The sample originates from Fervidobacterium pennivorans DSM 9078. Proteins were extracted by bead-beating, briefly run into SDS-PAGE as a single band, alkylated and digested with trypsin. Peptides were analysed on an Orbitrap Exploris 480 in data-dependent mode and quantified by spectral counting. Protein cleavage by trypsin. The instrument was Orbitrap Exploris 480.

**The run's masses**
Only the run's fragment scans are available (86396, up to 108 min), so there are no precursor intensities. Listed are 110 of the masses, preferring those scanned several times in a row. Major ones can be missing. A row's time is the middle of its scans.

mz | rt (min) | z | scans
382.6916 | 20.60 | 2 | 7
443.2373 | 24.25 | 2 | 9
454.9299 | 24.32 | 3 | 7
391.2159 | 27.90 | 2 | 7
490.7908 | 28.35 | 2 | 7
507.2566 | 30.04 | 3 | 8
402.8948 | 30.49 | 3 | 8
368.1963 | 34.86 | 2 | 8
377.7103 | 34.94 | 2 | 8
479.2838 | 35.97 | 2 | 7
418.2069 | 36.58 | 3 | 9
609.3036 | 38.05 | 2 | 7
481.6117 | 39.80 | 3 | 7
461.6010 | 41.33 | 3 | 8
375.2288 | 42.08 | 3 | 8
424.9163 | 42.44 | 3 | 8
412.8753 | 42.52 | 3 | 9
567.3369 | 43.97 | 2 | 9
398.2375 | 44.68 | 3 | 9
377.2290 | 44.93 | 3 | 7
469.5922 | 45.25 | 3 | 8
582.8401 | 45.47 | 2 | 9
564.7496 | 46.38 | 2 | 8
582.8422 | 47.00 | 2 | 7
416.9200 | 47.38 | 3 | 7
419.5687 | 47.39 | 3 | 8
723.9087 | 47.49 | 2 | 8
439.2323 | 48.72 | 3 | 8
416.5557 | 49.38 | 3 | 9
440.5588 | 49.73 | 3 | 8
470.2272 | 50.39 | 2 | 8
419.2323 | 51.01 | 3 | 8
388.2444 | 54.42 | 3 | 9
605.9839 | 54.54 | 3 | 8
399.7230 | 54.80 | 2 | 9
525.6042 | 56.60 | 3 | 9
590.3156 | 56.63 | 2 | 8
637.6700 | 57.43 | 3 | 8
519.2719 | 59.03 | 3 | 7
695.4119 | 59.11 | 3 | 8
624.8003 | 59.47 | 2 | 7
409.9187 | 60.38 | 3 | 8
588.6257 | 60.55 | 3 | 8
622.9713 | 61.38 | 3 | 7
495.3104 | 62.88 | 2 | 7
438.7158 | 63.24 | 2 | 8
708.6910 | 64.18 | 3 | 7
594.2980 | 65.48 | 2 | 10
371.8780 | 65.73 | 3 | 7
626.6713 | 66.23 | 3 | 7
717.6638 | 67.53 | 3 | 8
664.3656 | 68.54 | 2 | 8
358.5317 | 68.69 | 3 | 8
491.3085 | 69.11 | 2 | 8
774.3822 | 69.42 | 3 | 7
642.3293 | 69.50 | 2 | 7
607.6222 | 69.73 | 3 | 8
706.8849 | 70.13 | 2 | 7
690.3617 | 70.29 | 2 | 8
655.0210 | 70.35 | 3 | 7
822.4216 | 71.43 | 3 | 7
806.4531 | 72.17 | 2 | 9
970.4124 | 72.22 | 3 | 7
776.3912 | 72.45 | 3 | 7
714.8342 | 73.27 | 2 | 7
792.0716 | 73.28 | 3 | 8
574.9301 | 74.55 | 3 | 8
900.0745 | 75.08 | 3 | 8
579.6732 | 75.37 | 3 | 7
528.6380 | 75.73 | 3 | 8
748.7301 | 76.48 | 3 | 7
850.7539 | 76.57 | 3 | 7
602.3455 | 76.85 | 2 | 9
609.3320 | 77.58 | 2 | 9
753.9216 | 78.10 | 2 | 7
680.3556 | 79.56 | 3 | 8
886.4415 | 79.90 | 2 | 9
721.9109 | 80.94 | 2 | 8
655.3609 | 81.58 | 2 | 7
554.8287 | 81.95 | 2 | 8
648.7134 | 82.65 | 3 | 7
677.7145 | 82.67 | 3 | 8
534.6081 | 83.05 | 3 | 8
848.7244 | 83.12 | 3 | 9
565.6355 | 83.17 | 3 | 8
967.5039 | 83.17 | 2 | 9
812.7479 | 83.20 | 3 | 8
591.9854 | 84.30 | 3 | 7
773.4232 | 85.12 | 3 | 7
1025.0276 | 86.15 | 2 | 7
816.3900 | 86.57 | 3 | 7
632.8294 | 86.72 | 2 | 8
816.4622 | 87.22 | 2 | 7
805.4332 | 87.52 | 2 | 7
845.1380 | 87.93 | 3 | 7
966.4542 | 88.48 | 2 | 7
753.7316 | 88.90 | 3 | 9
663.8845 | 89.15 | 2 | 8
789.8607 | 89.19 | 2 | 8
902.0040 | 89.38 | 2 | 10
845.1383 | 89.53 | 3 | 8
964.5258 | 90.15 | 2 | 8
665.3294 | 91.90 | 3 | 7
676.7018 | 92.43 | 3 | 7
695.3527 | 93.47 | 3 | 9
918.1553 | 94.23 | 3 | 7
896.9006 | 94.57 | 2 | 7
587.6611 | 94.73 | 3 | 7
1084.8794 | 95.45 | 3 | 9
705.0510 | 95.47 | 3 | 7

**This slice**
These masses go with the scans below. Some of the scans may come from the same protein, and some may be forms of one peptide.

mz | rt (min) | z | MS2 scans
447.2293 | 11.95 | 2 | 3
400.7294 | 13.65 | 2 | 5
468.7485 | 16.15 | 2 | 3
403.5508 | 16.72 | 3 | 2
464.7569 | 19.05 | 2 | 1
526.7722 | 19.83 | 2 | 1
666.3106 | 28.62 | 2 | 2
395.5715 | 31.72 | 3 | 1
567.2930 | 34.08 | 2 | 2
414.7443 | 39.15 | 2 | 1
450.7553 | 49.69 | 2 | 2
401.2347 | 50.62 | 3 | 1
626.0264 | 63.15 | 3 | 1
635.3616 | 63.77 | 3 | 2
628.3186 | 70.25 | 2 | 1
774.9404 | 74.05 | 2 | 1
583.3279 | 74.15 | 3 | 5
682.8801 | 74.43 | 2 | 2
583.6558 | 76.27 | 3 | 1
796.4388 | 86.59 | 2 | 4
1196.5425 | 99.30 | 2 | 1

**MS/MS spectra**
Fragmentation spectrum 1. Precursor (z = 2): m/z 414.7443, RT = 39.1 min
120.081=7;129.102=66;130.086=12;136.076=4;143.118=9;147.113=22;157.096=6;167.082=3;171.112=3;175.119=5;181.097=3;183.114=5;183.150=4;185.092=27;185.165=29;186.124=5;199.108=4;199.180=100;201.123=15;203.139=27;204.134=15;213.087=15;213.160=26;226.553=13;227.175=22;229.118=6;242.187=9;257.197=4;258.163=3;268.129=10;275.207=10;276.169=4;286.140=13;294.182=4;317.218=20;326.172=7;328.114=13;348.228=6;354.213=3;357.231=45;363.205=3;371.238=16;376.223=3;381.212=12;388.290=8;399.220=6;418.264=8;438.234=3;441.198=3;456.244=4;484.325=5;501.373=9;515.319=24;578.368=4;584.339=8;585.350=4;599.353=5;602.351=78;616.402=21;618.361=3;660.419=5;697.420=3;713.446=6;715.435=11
Best candidate: DPDILKK (tentative); alternatively DPDIIKK (tentative)
These differ only by I and L, which have the same mass.
From: Hydrogenase, Fe-only (Ferpe_0292, H9UA90)
Assignments for the first candidate: y(1)-H2O at 129.102, y(1)-NH3 at 130.086, y(1) at 147.113, a(2) at 185.092, b(2) at 213.087, y(2)-H2O at 257.197, y(2) at 275.207, internal-PDI at 326.172, b(3) at 328.114, y(6)-H2O++ at 348.228, y(6)++ at 357.231, y(3) at 388.290, b(4) at 441.198, y(4) at 501.373, y(5) at 616.402

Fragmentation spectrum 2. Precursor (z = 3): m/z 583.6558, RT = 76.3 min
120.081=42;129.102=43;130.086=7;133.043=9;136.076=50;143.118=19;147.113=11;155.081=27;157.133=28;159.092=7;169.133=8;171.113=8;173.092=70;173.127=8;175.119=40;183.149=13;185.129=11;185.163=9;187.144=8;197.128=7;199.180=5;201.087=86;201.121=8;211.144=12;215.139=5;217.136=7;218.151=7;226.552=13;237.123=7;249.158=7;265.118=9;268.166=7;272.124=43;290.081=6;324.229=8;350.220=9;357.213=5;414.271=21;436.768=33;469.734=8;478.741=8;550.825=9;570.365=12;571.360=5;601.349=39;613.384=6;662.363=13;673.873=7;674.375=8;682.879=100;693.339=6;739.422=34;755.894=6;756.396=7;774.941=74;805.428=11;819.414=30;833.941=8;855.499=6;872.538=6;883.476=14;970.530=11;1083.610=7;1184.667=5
Best candidate: AQ(+0.98)AIYTIDELSVLRR (firm)
From: Hydrogenase, Fe-only (Ferpe_0292, H9UA90)
Assignments: imm(Y) at 136.076, internal-AI-CO at 157.133, a(2) at 173.092, y(1) at 175.119, internal-AI at 185.129, internal-TI-CO at 187.144, internal-TI-H2O at 197.128, b(2) at 201.087, internal-TI at 215.139, internal-YT-CO at 237.123, internal-YT at 265.118, b(3) at 272.124, y(7)++ at 436.768, y(9)++ at 550.825, y(10)++ at 601.349, y(11)-H2O++ at 673.873, y(11)-H2O++ M+1 at 674.375, y(11)++ at 682.879, y(12)++ at 739.422, y(13)++ at 774.941, y(7)-NH3 at 855.499, y(7) at 872.538, y(8)-NH3 at 970.530, y(9)-NH3 at 1083.610, y(10)-NH3 at 1184.667

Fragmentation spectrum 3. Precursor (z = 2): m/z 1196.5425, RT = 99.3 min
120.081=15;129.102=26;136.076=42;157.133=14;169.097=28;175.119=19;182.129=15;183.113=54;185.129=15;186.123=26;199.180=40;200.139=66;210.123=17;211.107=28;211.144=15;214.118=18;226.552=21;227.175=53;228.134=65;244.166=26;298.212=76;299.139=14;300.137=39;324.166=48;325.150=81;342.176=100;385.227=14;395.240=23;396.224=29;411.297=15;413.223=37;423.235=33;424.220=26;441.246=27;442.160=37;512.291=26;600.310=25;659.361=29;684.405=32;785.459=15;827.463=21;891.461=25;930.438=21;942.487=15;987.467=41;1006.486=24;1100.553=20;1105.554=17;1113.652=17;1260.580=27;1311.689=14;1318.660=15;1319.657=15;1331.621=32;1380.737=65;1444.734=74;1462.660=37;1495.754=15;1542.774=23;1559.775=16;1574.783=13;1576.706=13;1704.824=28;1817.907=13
Best candidate: YYDFVEIMAC(+57.02)LGGC(+57.02)IGGGGQPK (good)
From: Hydrogenase, Fe-only (Ferpe_0292, H9UA90)
Assignments: imm(F) at 120.081, y(1)-H2O at 129.102, imm(Y) at 136.076, y(2) at 244.166, a(2) at 299.139, b(3) at 442.160, y(7) at 600.310, y(11) at 987.467, y(12) at 1100.553, y(13) at 1260.580, y(14) at 1331.621

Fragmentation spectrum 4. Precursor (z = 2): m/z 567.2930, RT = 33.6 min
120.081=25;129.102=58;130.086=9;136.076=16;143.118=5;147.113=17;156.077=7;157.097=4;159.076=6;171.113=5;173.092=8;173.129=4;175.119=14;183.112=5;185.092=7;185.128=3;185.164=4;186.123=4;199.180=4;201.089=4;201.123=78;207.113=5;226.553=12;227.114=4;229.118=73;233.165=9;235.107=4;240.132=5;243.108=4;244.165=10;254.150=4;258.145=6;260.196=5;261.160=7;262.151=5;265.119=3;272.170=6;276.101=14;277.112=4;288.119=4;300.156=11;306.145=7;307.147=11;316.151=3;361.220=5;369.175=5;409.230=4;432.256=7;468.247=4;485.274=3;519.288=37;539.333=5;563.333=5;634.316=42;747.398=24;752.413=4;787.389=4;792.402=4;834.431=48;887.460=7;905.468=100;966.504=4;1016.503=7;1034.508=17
Best candidate: VEASLDSAVSR (firm)
From: Uncharacterized protein (Ferpe_1222, H9UCR7)
Assignments: internal-AV-CO at 143.118, internal-AS at 159.076, internal-AV at 171.113, y(1) at 175.119, a(2) at 201.123, b(2) at 229.118, internal-SAV-H2O at 240.132, internal-SAV at 258.145, y(2) at 262.151, internal-EAS at 288.119, b(3) at 300.156, internal-SLD at 316.151, y(3) at 361.220, b(4)-H2O at 369.175, y(4) at 432.256, y(5) at 519.288, y(6) at 634.316, y(7) at 747.398, y(8) at 834.431, y(9)-H2O at 887.460, y(9) at 905.468, y(10)-H2O at 1016.503, y(10) at 1034.508

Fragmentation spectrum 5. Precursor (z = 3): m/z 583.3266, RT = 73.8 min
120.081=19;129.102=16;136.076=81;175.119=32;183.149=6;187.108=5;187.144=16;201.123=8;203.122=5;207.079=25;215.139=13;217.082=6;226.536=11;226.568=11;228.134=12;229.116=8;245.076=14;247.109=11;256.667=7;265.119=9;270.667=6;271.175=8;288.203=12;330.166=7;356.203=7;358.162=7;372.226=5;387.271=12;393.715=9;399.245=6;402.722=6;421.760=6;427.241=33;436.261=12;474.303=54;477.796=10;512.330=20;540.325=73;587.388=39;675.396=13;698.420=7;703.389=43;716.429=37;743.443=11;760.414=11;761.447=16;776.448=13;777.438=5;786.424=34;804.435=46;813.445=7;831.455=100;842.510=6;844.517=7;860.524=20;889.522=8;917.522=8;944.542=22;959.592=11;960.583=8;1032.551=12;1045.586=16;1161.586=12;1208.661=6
Best candidate: RAQAIYTIDELSVLR (firm)
From: Hydrogenase, Fe-only (Ferpe_0292, H9UA90)
Assignments: imm(Y) at 136.076, y(1) at 175.119, internal-SV at 187.108, internal-TI-CO at 187.144, internal-LS at 201.123, internal-TI at 215.139, internal-DE-CO at 217.082, internal-ID at 229.116, internal-DE at 245.076, internal-YT-H2O at 247.109, internal-YT at 265.119, b(5)++ at 270.667, y(2)-NH3 at 271.175, y(2) at 288.203, internal-TID at 330.166, b(3) at 356.203, internal-IDE at 358.162, y(3) at 387.271, b(7)-H2O++ at 393.715, a(4) at 399.245, b(7)++ at 402.722, b(4) at 427.241, y(4) at 474.303, a(5) at 512.330, b(5) at 540.325, y(5) at 587.388, a(6) at 675.396, y(6)-H2O at 698.420, b(6) at 703.389, y(6) at 716.429, b(7)-H2O at 786.424, b(7) at 804.435, y(7)-H2O at 813.445, y(7) at 831.455, a(8) at 889.522, b(8) at 917.522, y(8) at 944.542, b(9) at 1032.551, y(9) at 1045.586, b(10) at 1161.586, y(10) at 1208.661

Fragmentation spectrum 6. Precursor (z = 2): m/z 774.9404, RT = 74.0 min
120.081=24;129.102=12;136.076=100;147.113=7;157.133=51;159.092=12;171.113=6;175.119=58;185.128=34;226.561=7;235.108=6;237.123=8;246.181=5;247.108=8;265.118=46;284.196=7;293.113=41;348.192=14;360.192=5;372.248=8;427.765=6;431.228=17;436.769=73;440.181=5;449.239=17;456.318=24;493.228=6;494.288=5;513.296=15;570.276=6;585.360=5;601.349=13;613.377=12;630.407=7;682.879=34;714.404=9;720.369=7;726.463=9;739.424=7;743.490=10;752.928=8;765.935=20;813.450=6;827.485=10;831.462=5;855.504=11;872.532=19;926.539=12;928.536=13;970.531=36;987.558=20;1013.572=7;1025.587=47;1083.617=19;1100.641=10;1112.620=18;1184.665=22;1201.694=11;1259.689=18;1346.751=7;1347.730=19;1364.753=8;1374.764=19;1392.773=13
Relative to scan 2, this peptide measures about 200.08 Da lighter. Shared peaks include scan 2's y(1), y(7), y(7)++, y(10)++, y(11)++ and y(12)++.
Best candidate: AIYTIDELSVLRR (firm)
From: Hydrogenase, Fe-only (Ferpe_0292, H9UA90)
Assignments: imm(Y) at 136.076, a(2) at 157.133, y(1) at 175.119, b(2) at 185.128, internal-YT-CO at 237.123, internal-YT-H2O at 247.108, internal-YT at 265.118, b(3) at 348.192, y(6)++ at 372.248, y(7)-H2O++ at 427.765, b(4)-H2O at 431.228, y(7)++ at 436.769, b(4) at 449.239, internal-YTID at 493.228, y(8)++ at 494.288, y(10)++ at 601.349, y(5)-NH3 at 613.377, y(5) at 630.407, y(11)++ at 682.879, y(6)-NH3 at 726.463, y(12)++ at 739.424, y(6) at 743.490, parent-H2O++ at 765.935, y(7)-NH3 at 855.504, y(7) at 872.532, y(8)-NH3 at 970.531, y(8) at 987.558, y(9)-NH3 at 1083.617, y(9) at 1100.641, y(10)-NH3 at 1184.665, y(10) at 1201.694, y(11)-H2O at 1346.751, y(11)-NH3 at 1347.730, y(11) at 1364.753, b(12) at 1374.764

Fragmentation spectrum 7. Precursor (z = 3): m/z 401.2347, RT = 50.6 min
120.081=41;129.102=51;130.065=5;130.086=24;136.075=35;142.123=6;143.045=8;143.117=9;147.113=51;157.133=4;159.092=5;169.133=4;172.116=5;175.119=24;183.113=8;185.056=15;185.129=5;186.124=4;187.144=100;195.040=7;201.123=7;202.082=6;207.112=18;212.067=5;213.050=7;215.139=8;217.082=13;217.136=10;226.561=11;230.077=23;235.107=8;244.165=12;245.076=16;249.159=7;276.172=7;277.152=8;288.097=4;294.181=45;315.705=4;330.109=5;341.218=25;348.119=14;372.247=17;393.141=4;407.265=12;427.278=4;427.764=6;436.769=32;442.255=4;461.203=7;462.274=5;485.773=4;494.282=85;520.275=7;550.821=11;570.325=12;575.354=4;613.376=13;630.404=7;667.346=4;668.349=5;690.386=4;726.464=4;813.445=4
Compared with scan 6, the neutral mass is about 347.18 Da lighter. Recurring here: scan 6's y(1), y(5), y(6)++, y(7)++ and y(8)++.
Best candidate: TIDELSVLRR (firm)
From: Hydrogenase, Fe-only (Ferpe_0292, H9UA90)
Assignments: y(1) at 175.119, a(2) at 187.144, b(2) at 215.139, y(5)++ at 315.705, y(6)++ at 372.247, y(3)-NH3 at 427.278, y(7)-H2O++ at 427.764, y(7)++ at 436.769, y(8)-NH3++ at 485.773, y(8)++ at 494.282, y(9)++ at 550.821, y(5)-NH3 at 613.376, y(5) at 630.404, y(6)-NH3 at 726.464

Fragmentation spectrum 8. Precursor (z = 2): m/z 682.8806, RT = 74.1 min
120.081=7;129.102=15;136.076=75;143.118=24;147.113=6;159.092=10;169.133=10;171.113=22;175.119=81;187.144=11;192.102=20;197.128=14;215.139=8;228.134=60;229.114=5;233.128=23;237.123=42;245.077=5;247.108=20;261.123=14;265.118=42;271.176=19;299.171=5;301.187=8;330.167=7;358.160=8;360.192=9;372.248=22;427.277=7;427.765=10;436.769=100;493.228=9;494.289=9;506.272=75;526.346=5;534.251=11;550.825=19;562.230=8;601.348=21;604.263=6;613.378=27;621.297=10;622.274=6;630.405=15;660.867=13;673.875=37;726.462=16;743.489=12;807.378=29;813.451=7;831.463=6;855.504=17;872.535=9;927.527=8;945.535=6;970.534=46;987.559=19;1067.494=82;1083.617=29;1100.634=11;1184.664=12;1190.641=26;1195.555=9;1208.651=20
Compared with scan 7, the neutral mass is about 163.06 Da heavier. The peaks in common include that scan's y(1), y(5), y(6)++, y(7)++ and y(9)++.
Best candidate: YTIDELSVLRR (firm)
From: Hydrogenase, Fe-only (Ferpe_0292, H9UA90)
Assignments: imm(Y) at 136.076, y(1) at 175.119, internal-TI-CO at 187.144, internal-TI-H2O at 197.128, internal-TI at 215.139, a(2) at 237.123, internal-DE at 245.077, b(2)-H2O at 247.108, b(2) at 265.118, internal-TID at 330.167, internal-IDE at 358.160, b(3)-H2O at 360.192, y(6)++ at 372.248, y(3)-NH3 at 427.277, y(7)-H2O++ at 427.765, y(7)++ at 436.769, b(4) at 493.228, y(4)-NH3 at 526.346, y(9)++ at 550.825, y(10)++ at 601.348, b(5)-H2O at 604.263, y(5)-NH3 at 613.378, b(5) at 622.274, y(5) at 630.405, parent-H2O++ at 673.875, y(6)-NH3 at 726.462, y(6) at 743.489, y(7)-NH3 at 855.504, y(7) at 872.535, y(8)-NH3 at 970.534, y(8) at 987.559, y(9)-NH3 at 1083.617, y(9) at 1100.634, y(10)-NH3 at 1184.664, b(10) at 1190.641

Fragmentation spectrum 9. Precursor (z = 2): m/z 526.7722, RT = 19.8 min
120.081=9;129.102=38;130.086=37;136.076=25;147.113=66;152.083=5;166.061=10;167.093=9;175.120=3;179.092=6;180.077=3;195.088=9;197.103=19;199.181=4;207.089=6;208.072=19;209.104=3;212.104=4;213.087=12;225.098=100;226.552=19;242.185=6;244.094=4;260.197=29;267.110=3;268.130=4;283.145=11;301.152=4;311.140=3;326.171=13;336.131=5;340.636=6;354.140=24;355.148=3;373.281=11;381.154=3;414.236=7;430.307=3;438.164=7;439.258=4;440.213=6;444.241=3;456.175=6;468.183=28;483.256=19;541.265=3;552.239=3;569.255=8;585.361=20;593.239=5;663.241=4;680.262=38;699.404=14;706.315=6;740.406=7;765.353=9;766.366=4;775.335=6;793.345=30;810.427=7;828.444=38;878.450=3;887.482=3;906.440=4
Best candidate: SHENPDIIK (firm)
From: Hydrogenase, Fe-only (Ferpe_0292, H9UA90)
Assignments: y(1)-H2O at 129.102, y(1)-NH3 at 130.086, y(1) at 147.113, a(2) at 197.103, b(2)-H2O at 207.089, internal-NP at 212.104, internal-PD at 213.087, b(2) at 225.098, y(2)-H2O at 242.185, internal-EN at 244.094, y(2) at 260.197, internal-HE at 267.110, internal-PDI at 326.171, b(3)-H2O at 336.131, b(6)++ at 340.636, b(3) at 354.140, y(3) at 373.281, internal-HEN at 381.154, internal-PDII at 439.258, internal-NPDI at 440.213, internal-ENPD at 456.175, b(4) at 468.183, y(8)++ at 483.256, y(5) at 585.361, b(6)-NH3 at 663.241, b(6) at 680.262, y(6) at 699.404, a(7) at 765.353, b(7)-H2O at 775.335, b(7) at 793.345, y(7)-H2O at 810.427, y(7) at 828.444

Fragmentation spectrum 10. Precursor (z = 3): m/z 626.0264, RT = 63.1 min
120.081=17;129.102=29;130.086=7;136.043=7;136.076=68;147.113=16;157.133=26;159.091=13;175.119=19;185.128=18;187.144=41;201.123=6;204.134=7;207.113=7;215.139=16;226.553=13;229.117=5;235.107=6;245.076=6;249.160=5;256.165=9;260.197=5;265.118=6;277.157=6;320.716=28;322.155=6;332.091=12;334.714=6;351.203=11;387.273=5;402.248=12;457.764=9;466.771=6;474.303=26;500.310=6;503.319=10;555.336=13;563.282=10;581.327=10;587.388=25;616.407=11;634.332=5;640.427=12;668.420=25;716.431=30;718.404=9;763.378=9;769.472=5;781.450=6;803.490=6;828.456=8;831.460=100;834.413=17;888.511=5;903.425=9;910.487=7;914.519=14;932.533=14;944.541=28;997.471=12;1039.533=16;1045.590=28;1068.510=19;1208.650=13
Against scan 5, the neutral mass is about 128.10 Da heavier. Shared peaks include that scan's y(3), y(4), y(5), y(6), y(7), y(8), y(9) and y(10). Shifted by that mass, divided by the ion's charge: that scan's b(4) to 555.336 (b(5) here), b(5) to 668.420 (b(6) here), b(5)++ to 334.714 (b(6)++ here), b(7) to 932.533 (b(8) here), b(7)++ to 466.771 (b(8)++ here).
Best candidate: KRAQAIYTIDELSVLR (firm)
From: Hydrogenase, Fe-only (Ferpe_0292, H9UA90)
Assignments: imm(Y) at 136.076, internal-AI-CO at 157.133, y(1) at 175.119, internal-AI at 185.128, internal-TI-CO at 187.144, internal-LS at 201.123, internal-TI at 215.139, internal-ID at 229.117, internal-DE at 245.076, internal-IY-CO at 249.160, internal-YT at 265.118, internal-IY at 277.157, b(6)++ at 334.714, y(3) at 387.273, b(8)-H2O++ at 457.764, b(8)++ at 466.771, y(4) at 474.303, b(5) at 555.336, y(5) at 587.388, a(6) at 640.427, b(6) at 668.420, y(6) at 716.431, y(7) at 831.460, b(8)-H2O at 914.519, b(8) at 932.533, y(8) at 944.541, y(9) at 1045.590, y(10) at 1208.650

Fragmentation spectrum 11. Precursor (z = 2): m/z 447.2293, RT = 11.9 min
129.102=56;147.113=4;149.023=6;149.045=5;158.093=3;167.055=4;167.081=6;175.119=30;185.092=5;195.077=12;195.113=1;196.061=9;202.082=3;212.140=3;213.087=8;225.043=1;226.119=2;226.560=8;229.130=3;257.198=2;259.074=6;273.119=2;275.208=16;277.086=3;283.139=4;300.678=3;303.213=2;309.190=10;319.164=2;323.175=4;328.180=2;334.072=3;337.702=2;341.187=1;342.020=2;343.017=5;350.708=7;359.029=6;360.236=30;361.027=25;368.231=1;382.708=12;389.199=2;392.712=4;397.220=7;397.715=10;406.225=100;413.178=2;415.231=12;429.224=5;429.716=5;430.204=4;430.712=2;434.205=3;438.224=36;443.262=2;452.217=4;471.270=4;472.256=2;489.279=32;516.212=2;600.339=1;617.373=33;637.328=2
Best candidate: EM(+15.99)KEGKR (good)
From: Hydrogenase, Fe-only (Ferpe_0292, H9UA90)
Assignments: y(1)-NH3 at 158.093, y(1) at 175.119, b(2)-CH4SO at 213.087, b(2)-H2O at 259.074, b(2) at 277.086, y(5)-NH3++ at 300.678, y(2) at 303.213, y(5)++ at 309.190, y(6)-CH4SO++ at 350.708, y(3) at 360.236, y(6)++ at 382.708, parent-CH4SO++ at 415.231, parent-H2O++ at 438.224, internal-KEGK at 443.262, y(4)-H2O at 471.270, y(4)-NH3 at 472.256, y(4) at 489.279, b(4)-H2O at 516.212, y(5) at 617.373

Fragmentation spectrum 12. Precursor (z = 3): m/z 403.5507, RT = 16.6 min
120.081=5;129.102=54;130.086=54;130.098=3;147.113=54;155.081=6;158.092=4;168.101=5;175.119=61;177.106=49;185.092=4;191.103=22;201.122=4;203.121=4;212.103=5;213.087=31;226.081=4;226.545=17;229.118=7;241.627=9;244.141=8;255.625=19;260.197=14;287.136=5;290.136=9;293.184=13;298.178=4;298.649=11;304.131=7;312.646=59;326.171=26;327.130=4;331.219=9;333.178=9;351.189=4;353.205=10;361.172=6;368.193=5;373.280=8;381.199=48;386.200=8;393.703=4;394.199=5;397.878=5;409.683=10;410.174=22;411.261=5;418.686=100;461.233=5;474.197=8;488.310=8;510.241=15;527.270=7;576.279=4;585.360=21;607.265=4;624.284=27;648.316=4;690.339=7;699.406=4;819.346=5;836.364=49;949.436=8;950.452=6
Relative to scan 9, the neutral mass is about 156.10 Da heavier. Shared peaks include scan 9's y(1), y(2), y(3), y(5) and y(6). Shifted by that mass, divided by the ion's charge: that scan's b(2) to 381.199 (b(3) here), b(3) to 510.241 (b(4) here), b(4) to 624.284 (b(5) here), b(6) to 836.364 (b(7) here), b(6)++ to 418.686 (b(7)++ here).
Best candidate: RSHENPDIIK (firm)
From: Hydrogenase, Fe-only (Ferpe_0292, H9UA90)
Assignments: y(1)-H2O at 129.102, y(1)-NH3 at 130.086, y(1) at 147.113, internal-PD-CO at 185.092, b(3)++ at 191.103, internal-DI-CO at 201.122, internal-NP at 212.103, internal-PD at 213.087, internal-DI at 229.118, b(2) at 244.141, b(4)++ at 255.625, y(2) at 260.197, y(5)++ at 293.184, b(5)-NH3++ at 304.131, b(5)++ at 312.646, internal-PDI at 326.171, internal-NPD at 327.130, a(3) at 353.205, b(6)++ at 361.172, y(3) at 373.280, b(3) at 381.199, parent-NH3+++ at 397.878, b(7)-H2O++ at 409.683, b(7)-NH3++ at 410.174, b(7)++ at 418.686, y(4) at 488.310, b(4) at 510.241, y(5) at 585.360, b(5) at 624.284, y(6) at 699.406, b(7) at 836.364

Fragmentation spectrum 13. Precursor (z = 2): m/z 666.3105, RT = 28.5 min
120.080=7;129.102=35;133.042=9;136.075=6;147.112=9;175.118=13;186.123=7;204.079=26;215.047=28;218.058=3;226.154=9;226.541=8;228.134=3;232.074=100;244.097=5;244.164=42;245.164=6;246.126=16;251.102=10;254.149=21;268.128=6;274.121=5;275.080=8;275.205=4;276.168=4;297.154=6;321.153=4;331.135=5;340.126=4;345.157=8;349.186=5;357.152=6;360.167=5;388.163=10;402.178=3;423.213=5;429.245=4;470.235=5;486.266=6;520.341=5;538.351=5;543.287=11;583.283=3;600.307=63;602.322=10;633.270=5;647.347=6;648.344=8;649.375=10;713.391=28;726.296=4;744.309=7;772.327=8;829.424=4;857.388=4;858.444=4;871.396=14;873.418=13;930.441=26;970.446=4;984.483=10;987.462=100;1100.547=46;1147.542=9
Relative to scan 3, this peptide measures about 1060.46 Da lighter. Recurring here: that scan's y(2), y(7), y(11) and y(12).
Best candidate: AC(+57.02)LGGC(+57.02)IGGGGQPK (firm)
From: Hydrogenase, Fe-only (Ferpe_0292, H9UA90)
Assignments: y(1)-H2O at 129.102, imm(C(cam)) at 133.042, y(1) at 147.112, a(2) at 204.079, internal-GC(+57.02) at 218.058, y(2)-H2O at 226.154, internal-LGG at 228.134, b(2) at 232.074, y(2) at 244.164, internal-C(+57.02)L-CO at 246.126, internal-C(+57.02)L at 274.121, internal-GGC(+57.02) at 275.080, b(3) at 345.157, internal-C(+57.02)LGG at 388.163, b(4) at 402.178, y(4) at 429.245, y(5) at 486.266, y(6) at 543.287, y(7)-NH3 at 583.283, y(7) at 600.307, y(8) at 713.391, y(9) at 873.418, y(10) at 930.441, y(11)-NH3 at 970.446, y(11) at 987.462, y(12) at 1100.547

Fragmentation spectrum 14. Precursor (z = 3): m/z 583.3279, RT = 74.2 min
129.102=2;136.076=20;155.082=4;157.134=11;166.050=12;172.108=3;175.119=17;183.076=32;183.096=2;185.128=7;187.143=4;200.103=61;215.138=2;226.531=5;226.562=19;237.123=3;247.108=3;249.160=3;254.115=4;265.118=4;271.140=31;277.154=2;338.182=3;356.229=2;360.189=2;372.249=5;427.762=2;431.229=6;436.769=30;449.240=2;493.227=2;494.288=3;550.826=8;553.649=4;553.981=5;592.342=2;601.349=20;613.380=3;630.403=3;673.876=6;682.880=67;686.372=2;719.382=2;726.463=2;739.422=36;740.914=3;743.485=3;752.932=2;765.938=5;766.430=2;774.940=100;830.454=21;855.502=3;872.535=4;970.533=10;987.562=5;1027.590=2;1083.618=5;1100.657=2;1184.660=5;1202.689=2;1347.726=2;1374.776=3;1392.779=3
Compared with scan 2, this peptide measures about 0.98 Da lighter. Shared peaks include that scan's y(1), y(7), y(7)++, y(9)++, y(10)++, y(11)++, y(12)++ and y(13)++. Shifted by that mass: that scan's b(2) to 200.103, b(3) to 271.140.
Best candidate: AQAIYTIDELSVLRR (firm)
From: Hydrogenase, Fe-only (Ferpe_0292, H9UA90)
Assignments: imm(Y) at 136.076, internal-AI-CO at 157.134, a(2) at 172.108, y(1) at 175.119, b(2)-NH3 at 183.076, internal-AI at 185.128, internal-TI-CO at 187.143, b(2) at 200.103, internal-TI at 215.138, internal-YT-CO at 237.123, internal-YT-H2O at 247.108, internal-IY-CO at 249.160, b(3)-NH3 at 254.115, internal-YT at 265.118, b(3) at 271.140, internal-IY at 277.154, y(6)++ at 372.249, y(7)-H2O++ at 427.762, y(7)++ at 436.769, internal-AIYT at 449.240, internal-YTID at 493.227, y(8)++ at 494.288, y(9)++ at 550.826, y(10)-H2O++ at 592.342, y(10)++ at 601.349, y(5)-NH3 at 613.380, y(5) at 630.403, y(11)-H2O++ at 673.876, y(11)++ at 682.880, y(6)-NH3 at 726.463, y(12)++ at 739.422, y(6) at 743.485, y(13)-H2O++ at 765.938, y(13)-NH3++ at 766.430, y(13)++ at 774.940, y(14)-NH3++ at 830.454, y(7)-NH3 at 855.502, y(7) at 872.535, y(8)-NH3 at 970.533, y(8) at 987.562, y(9)-NH3 at 1083.618, y(10)-NH3 at 1184.660, y(11)-NH3 at 1347.726

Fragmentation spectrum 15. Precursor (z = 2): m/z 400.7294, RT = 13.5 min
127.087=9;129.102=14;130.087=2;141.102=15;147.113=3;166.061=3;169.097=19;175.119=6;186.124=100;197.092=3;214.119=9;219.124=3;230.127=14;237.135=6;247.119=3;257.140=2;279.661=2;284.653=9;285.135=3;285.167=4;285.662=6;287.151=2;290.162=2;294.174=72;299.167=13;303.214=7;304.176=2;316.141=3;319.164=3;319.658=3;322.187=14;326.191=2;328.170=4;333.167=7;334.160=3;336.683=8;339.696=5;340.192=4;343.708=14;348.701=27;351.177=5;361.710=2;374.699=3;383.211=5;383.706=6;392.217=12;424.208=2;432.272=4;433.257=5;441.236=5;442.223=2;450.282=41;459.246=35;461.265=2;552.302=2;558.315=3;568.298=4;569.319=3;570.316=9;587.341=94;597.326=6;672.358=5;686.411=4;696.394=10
Best candidate: not identified

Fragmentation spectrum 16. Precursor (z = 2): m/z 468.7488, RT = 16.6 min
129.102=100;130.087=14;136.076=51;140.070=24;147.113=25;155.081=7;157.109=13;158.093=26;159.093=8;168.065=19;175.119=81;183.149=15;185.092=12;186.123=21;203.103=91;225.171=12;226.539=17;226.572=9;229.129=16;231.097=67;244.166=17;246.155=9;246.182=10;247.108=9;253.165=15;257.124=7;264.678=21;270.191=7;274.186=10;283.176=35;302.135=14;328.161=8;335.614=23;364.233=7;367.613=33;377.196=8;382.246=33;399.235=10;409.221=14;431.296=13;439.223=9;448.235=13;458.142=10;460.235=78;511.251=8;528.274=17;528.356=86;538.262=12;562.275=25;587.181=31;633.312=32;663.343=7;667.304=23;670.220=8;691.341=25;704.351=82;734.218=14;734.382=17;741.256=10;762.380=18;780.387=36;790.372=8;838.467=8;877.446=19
Best candidate: RIEEYAR (firm)
From: Segregation and condensation protein A (Ferpe_1502, H9UDH8)
Assignments: imm(Y) at 136.076, y(1)-H2O at 157.109, y(1)-NH3 at 158.093, y(1) at 175.119, y(2)-NH3 at 229.129, y(2) at 246.155, b(2)-NH3 at 253.165, b(2) at 270.191, b(3) at 399.235, y(3) at 409.221, parent-NH3++ at 460.235, b(4)-NH3 at 511.251, b(4) at 528.274, y(4) at 538.262, a(5) at 663.343, y(5) at 667.304, b(5) at 691.341, a(6) at 734.382, b(6) at 762.380, y(6) at 780.387

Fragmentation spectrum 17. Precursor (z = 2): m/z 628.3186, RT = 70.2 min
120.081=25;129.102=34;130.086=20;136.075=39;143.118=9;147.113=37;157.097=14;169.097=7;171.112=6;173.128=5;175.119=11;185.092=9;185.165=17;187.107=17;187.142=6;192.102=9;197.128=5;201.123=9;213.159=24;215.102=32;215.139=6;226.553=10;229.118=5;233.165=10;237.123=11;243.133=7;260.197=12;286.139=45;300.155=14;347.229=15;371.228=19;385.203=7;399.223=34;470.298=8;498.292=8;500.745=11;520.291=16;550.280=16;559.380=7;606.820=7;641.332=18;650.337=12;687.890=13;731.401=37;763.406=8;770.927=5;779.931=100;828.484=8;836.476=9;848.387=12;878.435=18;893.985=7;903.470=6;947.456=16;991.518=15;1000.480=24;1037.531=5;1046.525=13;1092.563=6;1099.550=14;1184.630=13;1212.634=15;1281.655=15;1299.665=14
Best candidate: YTIDNDFVLR (good)
From: Segregation and condensation protein A (Ferpe_1502, H9UDH8)
Assignments: imm(F) at 120.081, imm(Y) at 136.075, y(1) at 175.119, a(2) at 237.123, y(6) at 763.406, y(7) at 878.435, y(8) at 991.518, y(9) at 1092.563

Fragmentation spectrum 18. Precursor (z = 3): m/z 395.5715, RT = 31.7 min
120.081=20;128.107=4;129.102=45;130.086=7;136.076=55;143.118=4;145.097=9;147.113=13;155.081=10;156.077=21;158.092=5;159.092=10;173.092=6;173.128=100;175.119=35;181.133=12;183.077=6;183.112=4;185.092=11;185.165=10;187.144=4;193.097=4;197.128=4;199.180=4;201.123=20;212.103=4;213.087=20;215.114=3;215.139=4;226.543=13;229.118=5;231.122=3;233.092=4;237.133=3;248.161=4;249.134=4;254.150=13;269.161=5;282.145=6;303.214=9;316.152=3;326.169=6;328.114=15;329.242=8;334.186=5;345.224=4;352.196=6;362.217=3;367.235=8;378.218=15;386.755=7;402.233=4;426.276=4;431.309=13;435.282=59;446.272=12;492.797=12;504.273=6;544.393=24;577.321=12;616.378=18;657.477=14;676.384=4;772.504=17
Best candidate: SLDPDILKKR (tentative); alternatively SLDPDIIKKR (tentative)
These differ only by I and L, which have the same mass.
From: Hydrogenase, Fe-only (Ferpe_0292, H9UA90)
Assignments for the first candidate: y(1)-NH3 at 158.092, a(2) at 173.128, y(1) at 175.119, b(2)-H2O at 183.112, internal-DP-CO at 185.092, b(2) at 201.123, internal-DP at 213.087, internal-LD at 229.118, y(2) at 303.214, b(3) at 316.152, internal-LDP at 326.169, internal-DPD at 328.114, y(5)++ at 329.242, y(6)++ at 386.755, y(7)-H2O++ at 426.276, y(3) at 431.309, y(7)++ at 435.282, y(8)++ at 492.797, y(4) at 544.393, y(5) at 657.477, y(6) at 772.504

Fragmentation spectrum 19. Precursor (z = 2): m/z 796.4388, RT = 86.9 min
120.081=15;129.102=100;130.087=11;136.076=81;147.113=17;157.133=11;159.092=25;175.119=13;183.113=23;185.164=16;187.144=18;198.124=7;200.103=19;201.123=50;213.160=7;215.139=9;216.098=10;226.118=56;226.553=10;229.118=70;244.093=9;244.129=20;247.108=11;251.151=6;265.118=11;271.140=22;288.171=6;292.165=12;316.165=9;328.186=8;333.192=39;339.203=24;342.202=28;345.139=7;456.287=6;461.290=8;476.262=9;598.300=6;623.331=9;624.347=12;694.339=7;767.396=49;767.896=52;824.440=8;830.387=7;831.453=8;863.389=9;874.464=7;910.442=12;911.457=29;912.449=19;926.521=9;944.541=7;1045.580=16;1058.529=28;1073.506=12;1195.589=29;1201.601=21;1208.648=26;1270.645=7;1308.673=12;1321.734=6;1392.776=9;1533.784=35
Compared with scan 5, the neutral mass is about 156.09 Da lighter. Recurring here: scan 5's y(1), y(7), y(8), y(9) and y(10). Moved by the same mass: that scan's b(3) to 200.103 (b(2) here), b(4) to 271.140 (b(3) here).
Best candidate: AQAIYTIDELSVLR (firm)
From: Hydrogenase, Fe-only (Ferpe_0292, H9UA90)
Assignments: imm(Y) at 136.076, y(1) at 175.119, b(2) at 200.103, b(3) at 271.140, y(7) at 831.453, y(8)-H2O at 926.521, y(8) at 944.541, y(9) at 1045.580, y(10) at 1208.648, y(11) at 1321.734, y(12) at 1392.776

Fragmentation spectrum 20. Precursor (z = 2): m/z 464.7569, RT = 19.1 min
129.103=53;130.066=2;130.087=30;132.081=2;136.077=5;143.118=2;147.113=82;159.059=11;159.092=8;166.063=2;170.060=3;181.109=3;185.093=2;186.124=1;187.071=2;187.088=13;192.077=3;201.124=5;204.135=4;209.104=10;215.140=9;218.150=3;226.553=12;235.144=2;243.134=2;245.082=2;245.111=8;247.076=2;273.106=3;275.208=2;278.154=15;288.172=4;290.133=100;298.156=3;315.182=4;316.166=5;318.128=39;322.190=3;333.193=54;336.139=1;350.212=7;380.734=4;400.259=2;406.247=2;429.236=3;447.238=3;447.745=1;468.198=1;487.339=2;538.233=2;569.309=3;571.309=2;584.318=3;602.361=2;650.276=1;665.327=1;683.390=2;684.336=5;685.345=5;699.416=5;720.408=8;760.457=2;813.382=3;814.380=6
Best candidate: AHGMASVKK (good)
From: Hydrogenase, Fe-only (Ferpe_0292, H9UA90)
Assignments: y(1)-H2O at 129.103, y(1)-NH3 at 130.087, y(1) at 147.113, a(2) at 181.109, b(2) at 209.104, y(2) at 275.208, y(8)++ at 429.236, b(5) at 468.198, y(7) at 720.408

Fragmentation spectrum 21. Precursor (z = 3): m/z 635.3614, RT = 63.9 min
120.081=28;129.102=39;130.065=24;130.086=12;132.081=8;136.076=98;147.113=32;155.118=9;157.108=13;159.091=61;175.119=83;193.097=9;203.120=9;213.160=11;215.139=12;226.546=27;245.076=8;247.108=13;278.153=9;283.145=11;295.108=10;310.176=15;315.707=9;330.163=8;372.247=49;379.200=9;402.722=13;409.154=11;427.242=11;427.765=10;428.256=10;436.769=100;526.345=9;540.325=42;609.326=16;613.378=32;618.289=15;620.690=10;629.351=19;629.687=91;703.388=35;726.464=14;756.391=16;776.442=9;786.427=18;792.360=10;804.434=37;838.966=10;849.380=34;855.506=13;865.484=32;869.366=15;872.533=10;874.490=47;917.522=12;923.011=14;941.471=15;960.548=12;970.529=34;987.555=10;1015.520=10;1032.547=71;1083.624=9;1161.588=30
Compared with scan 14, this peptide measures about 156.10 Da heavier. Recurring here: scan 14's y(1), y(6)++, y(7), y(7)++ and y(8). Moved by the same mass: that scan's b(3) to 427.242 (b(4) here).
Best candidate: RAQAIYTIDELSVLRR (firm)
From: Hydrogenase, Fe-only (Ferpe_0292, H9UA90)
Assignments: imm(Y) at 136.076, y(1)-H2O at 157.108, y(1) at 175.119, internal-VL at 213.160, internal-TI at 215.139, internal-DE at 245.076, y(5)++ at 315.707, internal-TID at 330.163, y(6)++ at 372.247, b(7)++ at 402.722, b(4) at 427.242, y(7)-H2O++ at 427.765, y(7)-NH3++ at 428.256, y(7)++ at 436.769, y(4)-NH3 at 526.345, b(5) at 540.325, y(5)-NH3 at 613.378, parent-H2O+++ at 629.351, parent-NH3+++ at 629.687, b(6) at 703.388, y(6)-NH3 at 726.464, a(7) at 776.442, b(7)-H2O at 786.427, b(7) at 804.434, y(14)++ at 838.966, y(7)-NH3 at 855.506, b(15)++ at 865.484, y(7) at 872.533, y(15)++ at 874.490, b(8) at 917.522, y(8)-NH3 at 970.529, y(8) at 987.555, b(9)-NH3 at 1015.520, b(9) at 1032.547, y(9)-NH3 at 1083.624, b(10) at 1161.588
Another precursor seems to contribute: VMNHSWGGWGYSYTMK, 3+, precursor 635.28. Ions: y(1) at 147.113, y(2) at 278.153, y(3) at 379.200, y(6) at 792.360, y(7) at 849.380, b(8) at 869.366

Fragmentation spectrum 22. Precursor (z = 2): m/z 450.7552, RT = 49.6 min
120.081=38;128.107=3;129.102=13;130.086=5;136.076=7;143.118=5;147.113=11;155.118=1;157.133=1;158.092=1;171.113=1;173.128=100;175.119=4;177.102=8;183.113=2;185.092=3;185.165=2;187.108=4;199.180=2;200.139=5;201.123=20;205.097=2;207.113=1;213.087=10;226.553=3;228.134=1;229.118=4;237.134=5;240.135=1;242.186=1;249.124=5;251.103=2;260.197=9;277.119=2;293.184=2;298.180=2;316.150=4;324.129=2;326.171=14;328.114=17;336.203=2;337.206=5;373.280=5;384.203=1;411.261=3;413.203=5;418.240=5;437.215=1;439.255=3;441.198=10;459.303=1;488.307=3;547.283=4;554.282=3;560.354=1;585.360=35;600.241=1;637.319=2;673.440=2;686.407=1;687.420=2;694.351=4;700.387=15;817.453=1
Best candidate: SLDPDILK (tentative); alternatively SLDPDIIK (tentative)
These differ only by I and L, which have the same mass.
From: Hydrogenase, Fe-only (Ferpe_0292, H9UA90)
Assignments for the first candidate: y(1)-H2O at 129.102, y(1)-NH3 at 130.086, y(1) at 147.113, a(2) at 173.128, b(2)-H2O at 183.113, internal-DP-CO at 185.092, b(2) at 201.123, internal-DP at 213.087, internal-LD at 229.118, y(2)-H2O at 242.186, y(2) at 260.197, y(5)++ at 293.184, b(3) at 316.150, internal-LDP at 326.171, internal-DPD at 328.114, y(3) at 373.280, b(4) at 413.203, internal-PDIL at 439.255, internal-LDPD at 441.198, y(4) at 488.307, y(5) at 585.360, y(6) at 700.387

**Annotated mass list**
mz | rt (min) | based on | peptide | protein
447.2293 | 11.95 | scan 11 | EM(+15.99)KEGKR | Hydrogenase, Fe-only (H9UA90)
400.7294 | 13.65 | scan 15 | no label | -
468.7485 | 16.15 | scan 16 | RIEEYAR | Segregation and condensation protein A (H9UDH8)
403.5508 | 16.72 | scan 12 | RSHENPDIIK | Hydrogenase, Fe-only (H9UA90)
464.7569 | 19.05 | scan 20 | AHGMASVKK | Hydrogenase, Fe-only (H9UA90)
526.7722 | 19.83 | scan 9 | SHENPDIIK | Hydrogenase, Fe-only (H9UA90)
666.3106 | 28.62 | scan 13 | AC(+57.02)LGGC(+57.02)IGGGGQPK | Hydrogenase, Fe-only (H9UA90)
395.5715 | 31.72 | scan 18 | SLDPDILKKR (I or L uncertain) | Hydrogenase, Fe-only (H9UA90)
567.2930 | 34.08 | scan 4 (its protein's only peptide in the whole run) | VEASLDSAVSR | Uncharacterized protein (H9UCR7) (rests on one peptide)
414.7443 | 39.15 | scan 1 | DPDILKK (I or L uncertain) | Hydrogenase, Fe-only (H9UA90)
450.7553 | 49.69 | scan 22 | SLDPDILK (I or L uncertain) | Hydrogenase, Fe-only (H9UA90)
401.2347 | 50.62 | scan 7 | TIDELSVLRR | Hydrogenase, Fe-only (H9UA90)
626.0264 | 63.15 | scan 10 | KRAQAIYTIDELSVLR | Hydrogenase, Fe-only (H9UA90)
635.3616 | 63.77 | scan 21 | RAQAIYTIDELSVLRR | Hydrogenase, Fe-only (H9UA90)
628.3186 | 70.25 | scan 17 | YTIDNDFVLR | Segregation and condensation protein A (H9UDH8)
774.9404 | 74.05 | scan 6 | AIYTIDELSVLRR | Hydrogenase, Fe-only (H9UA90)
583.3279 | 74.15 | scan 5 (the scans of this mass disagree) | RAQAIYTIDELSVLR | Hydrogenase, Fe-only (H9UA90)
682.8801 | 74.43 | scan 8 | YTIDELSVLRR | Hydrogenase, Fe-only (H9UA90)
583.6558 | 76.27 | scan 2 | AQ(+0.98)AIYTIDELSVLRR | Hydrogenase, Fe-only (H9UA90)
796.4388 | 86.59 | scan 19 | AQAIYTIDELSVLR | Hydrogenase, Fe-only (H9UA90)
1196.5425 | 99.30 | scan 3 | YYDFVEIMAC(+57.02)LGGC(+57.02)IGGGGQPK | Hydrogenase, Fe-only (H9UA90)

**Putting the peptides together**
- Scans 1, 2, 3, 5, 6, 7, 8, 9, 10, 11, 12, 13, 14, 18, 19, 20, 21 and 22: 17 peptides of Hydrogenase, Fe-only (Ferpe_0292, H9UA90). These scans cover residues 472-480 and 484-546 of its 588 residues.
- Scans 16 and 17: 2 peptides of Segregation and condensation protein A (Ferpe_1502, H9UDH8). These scans cover residues 96-102 and 207-216 of its 228 residues.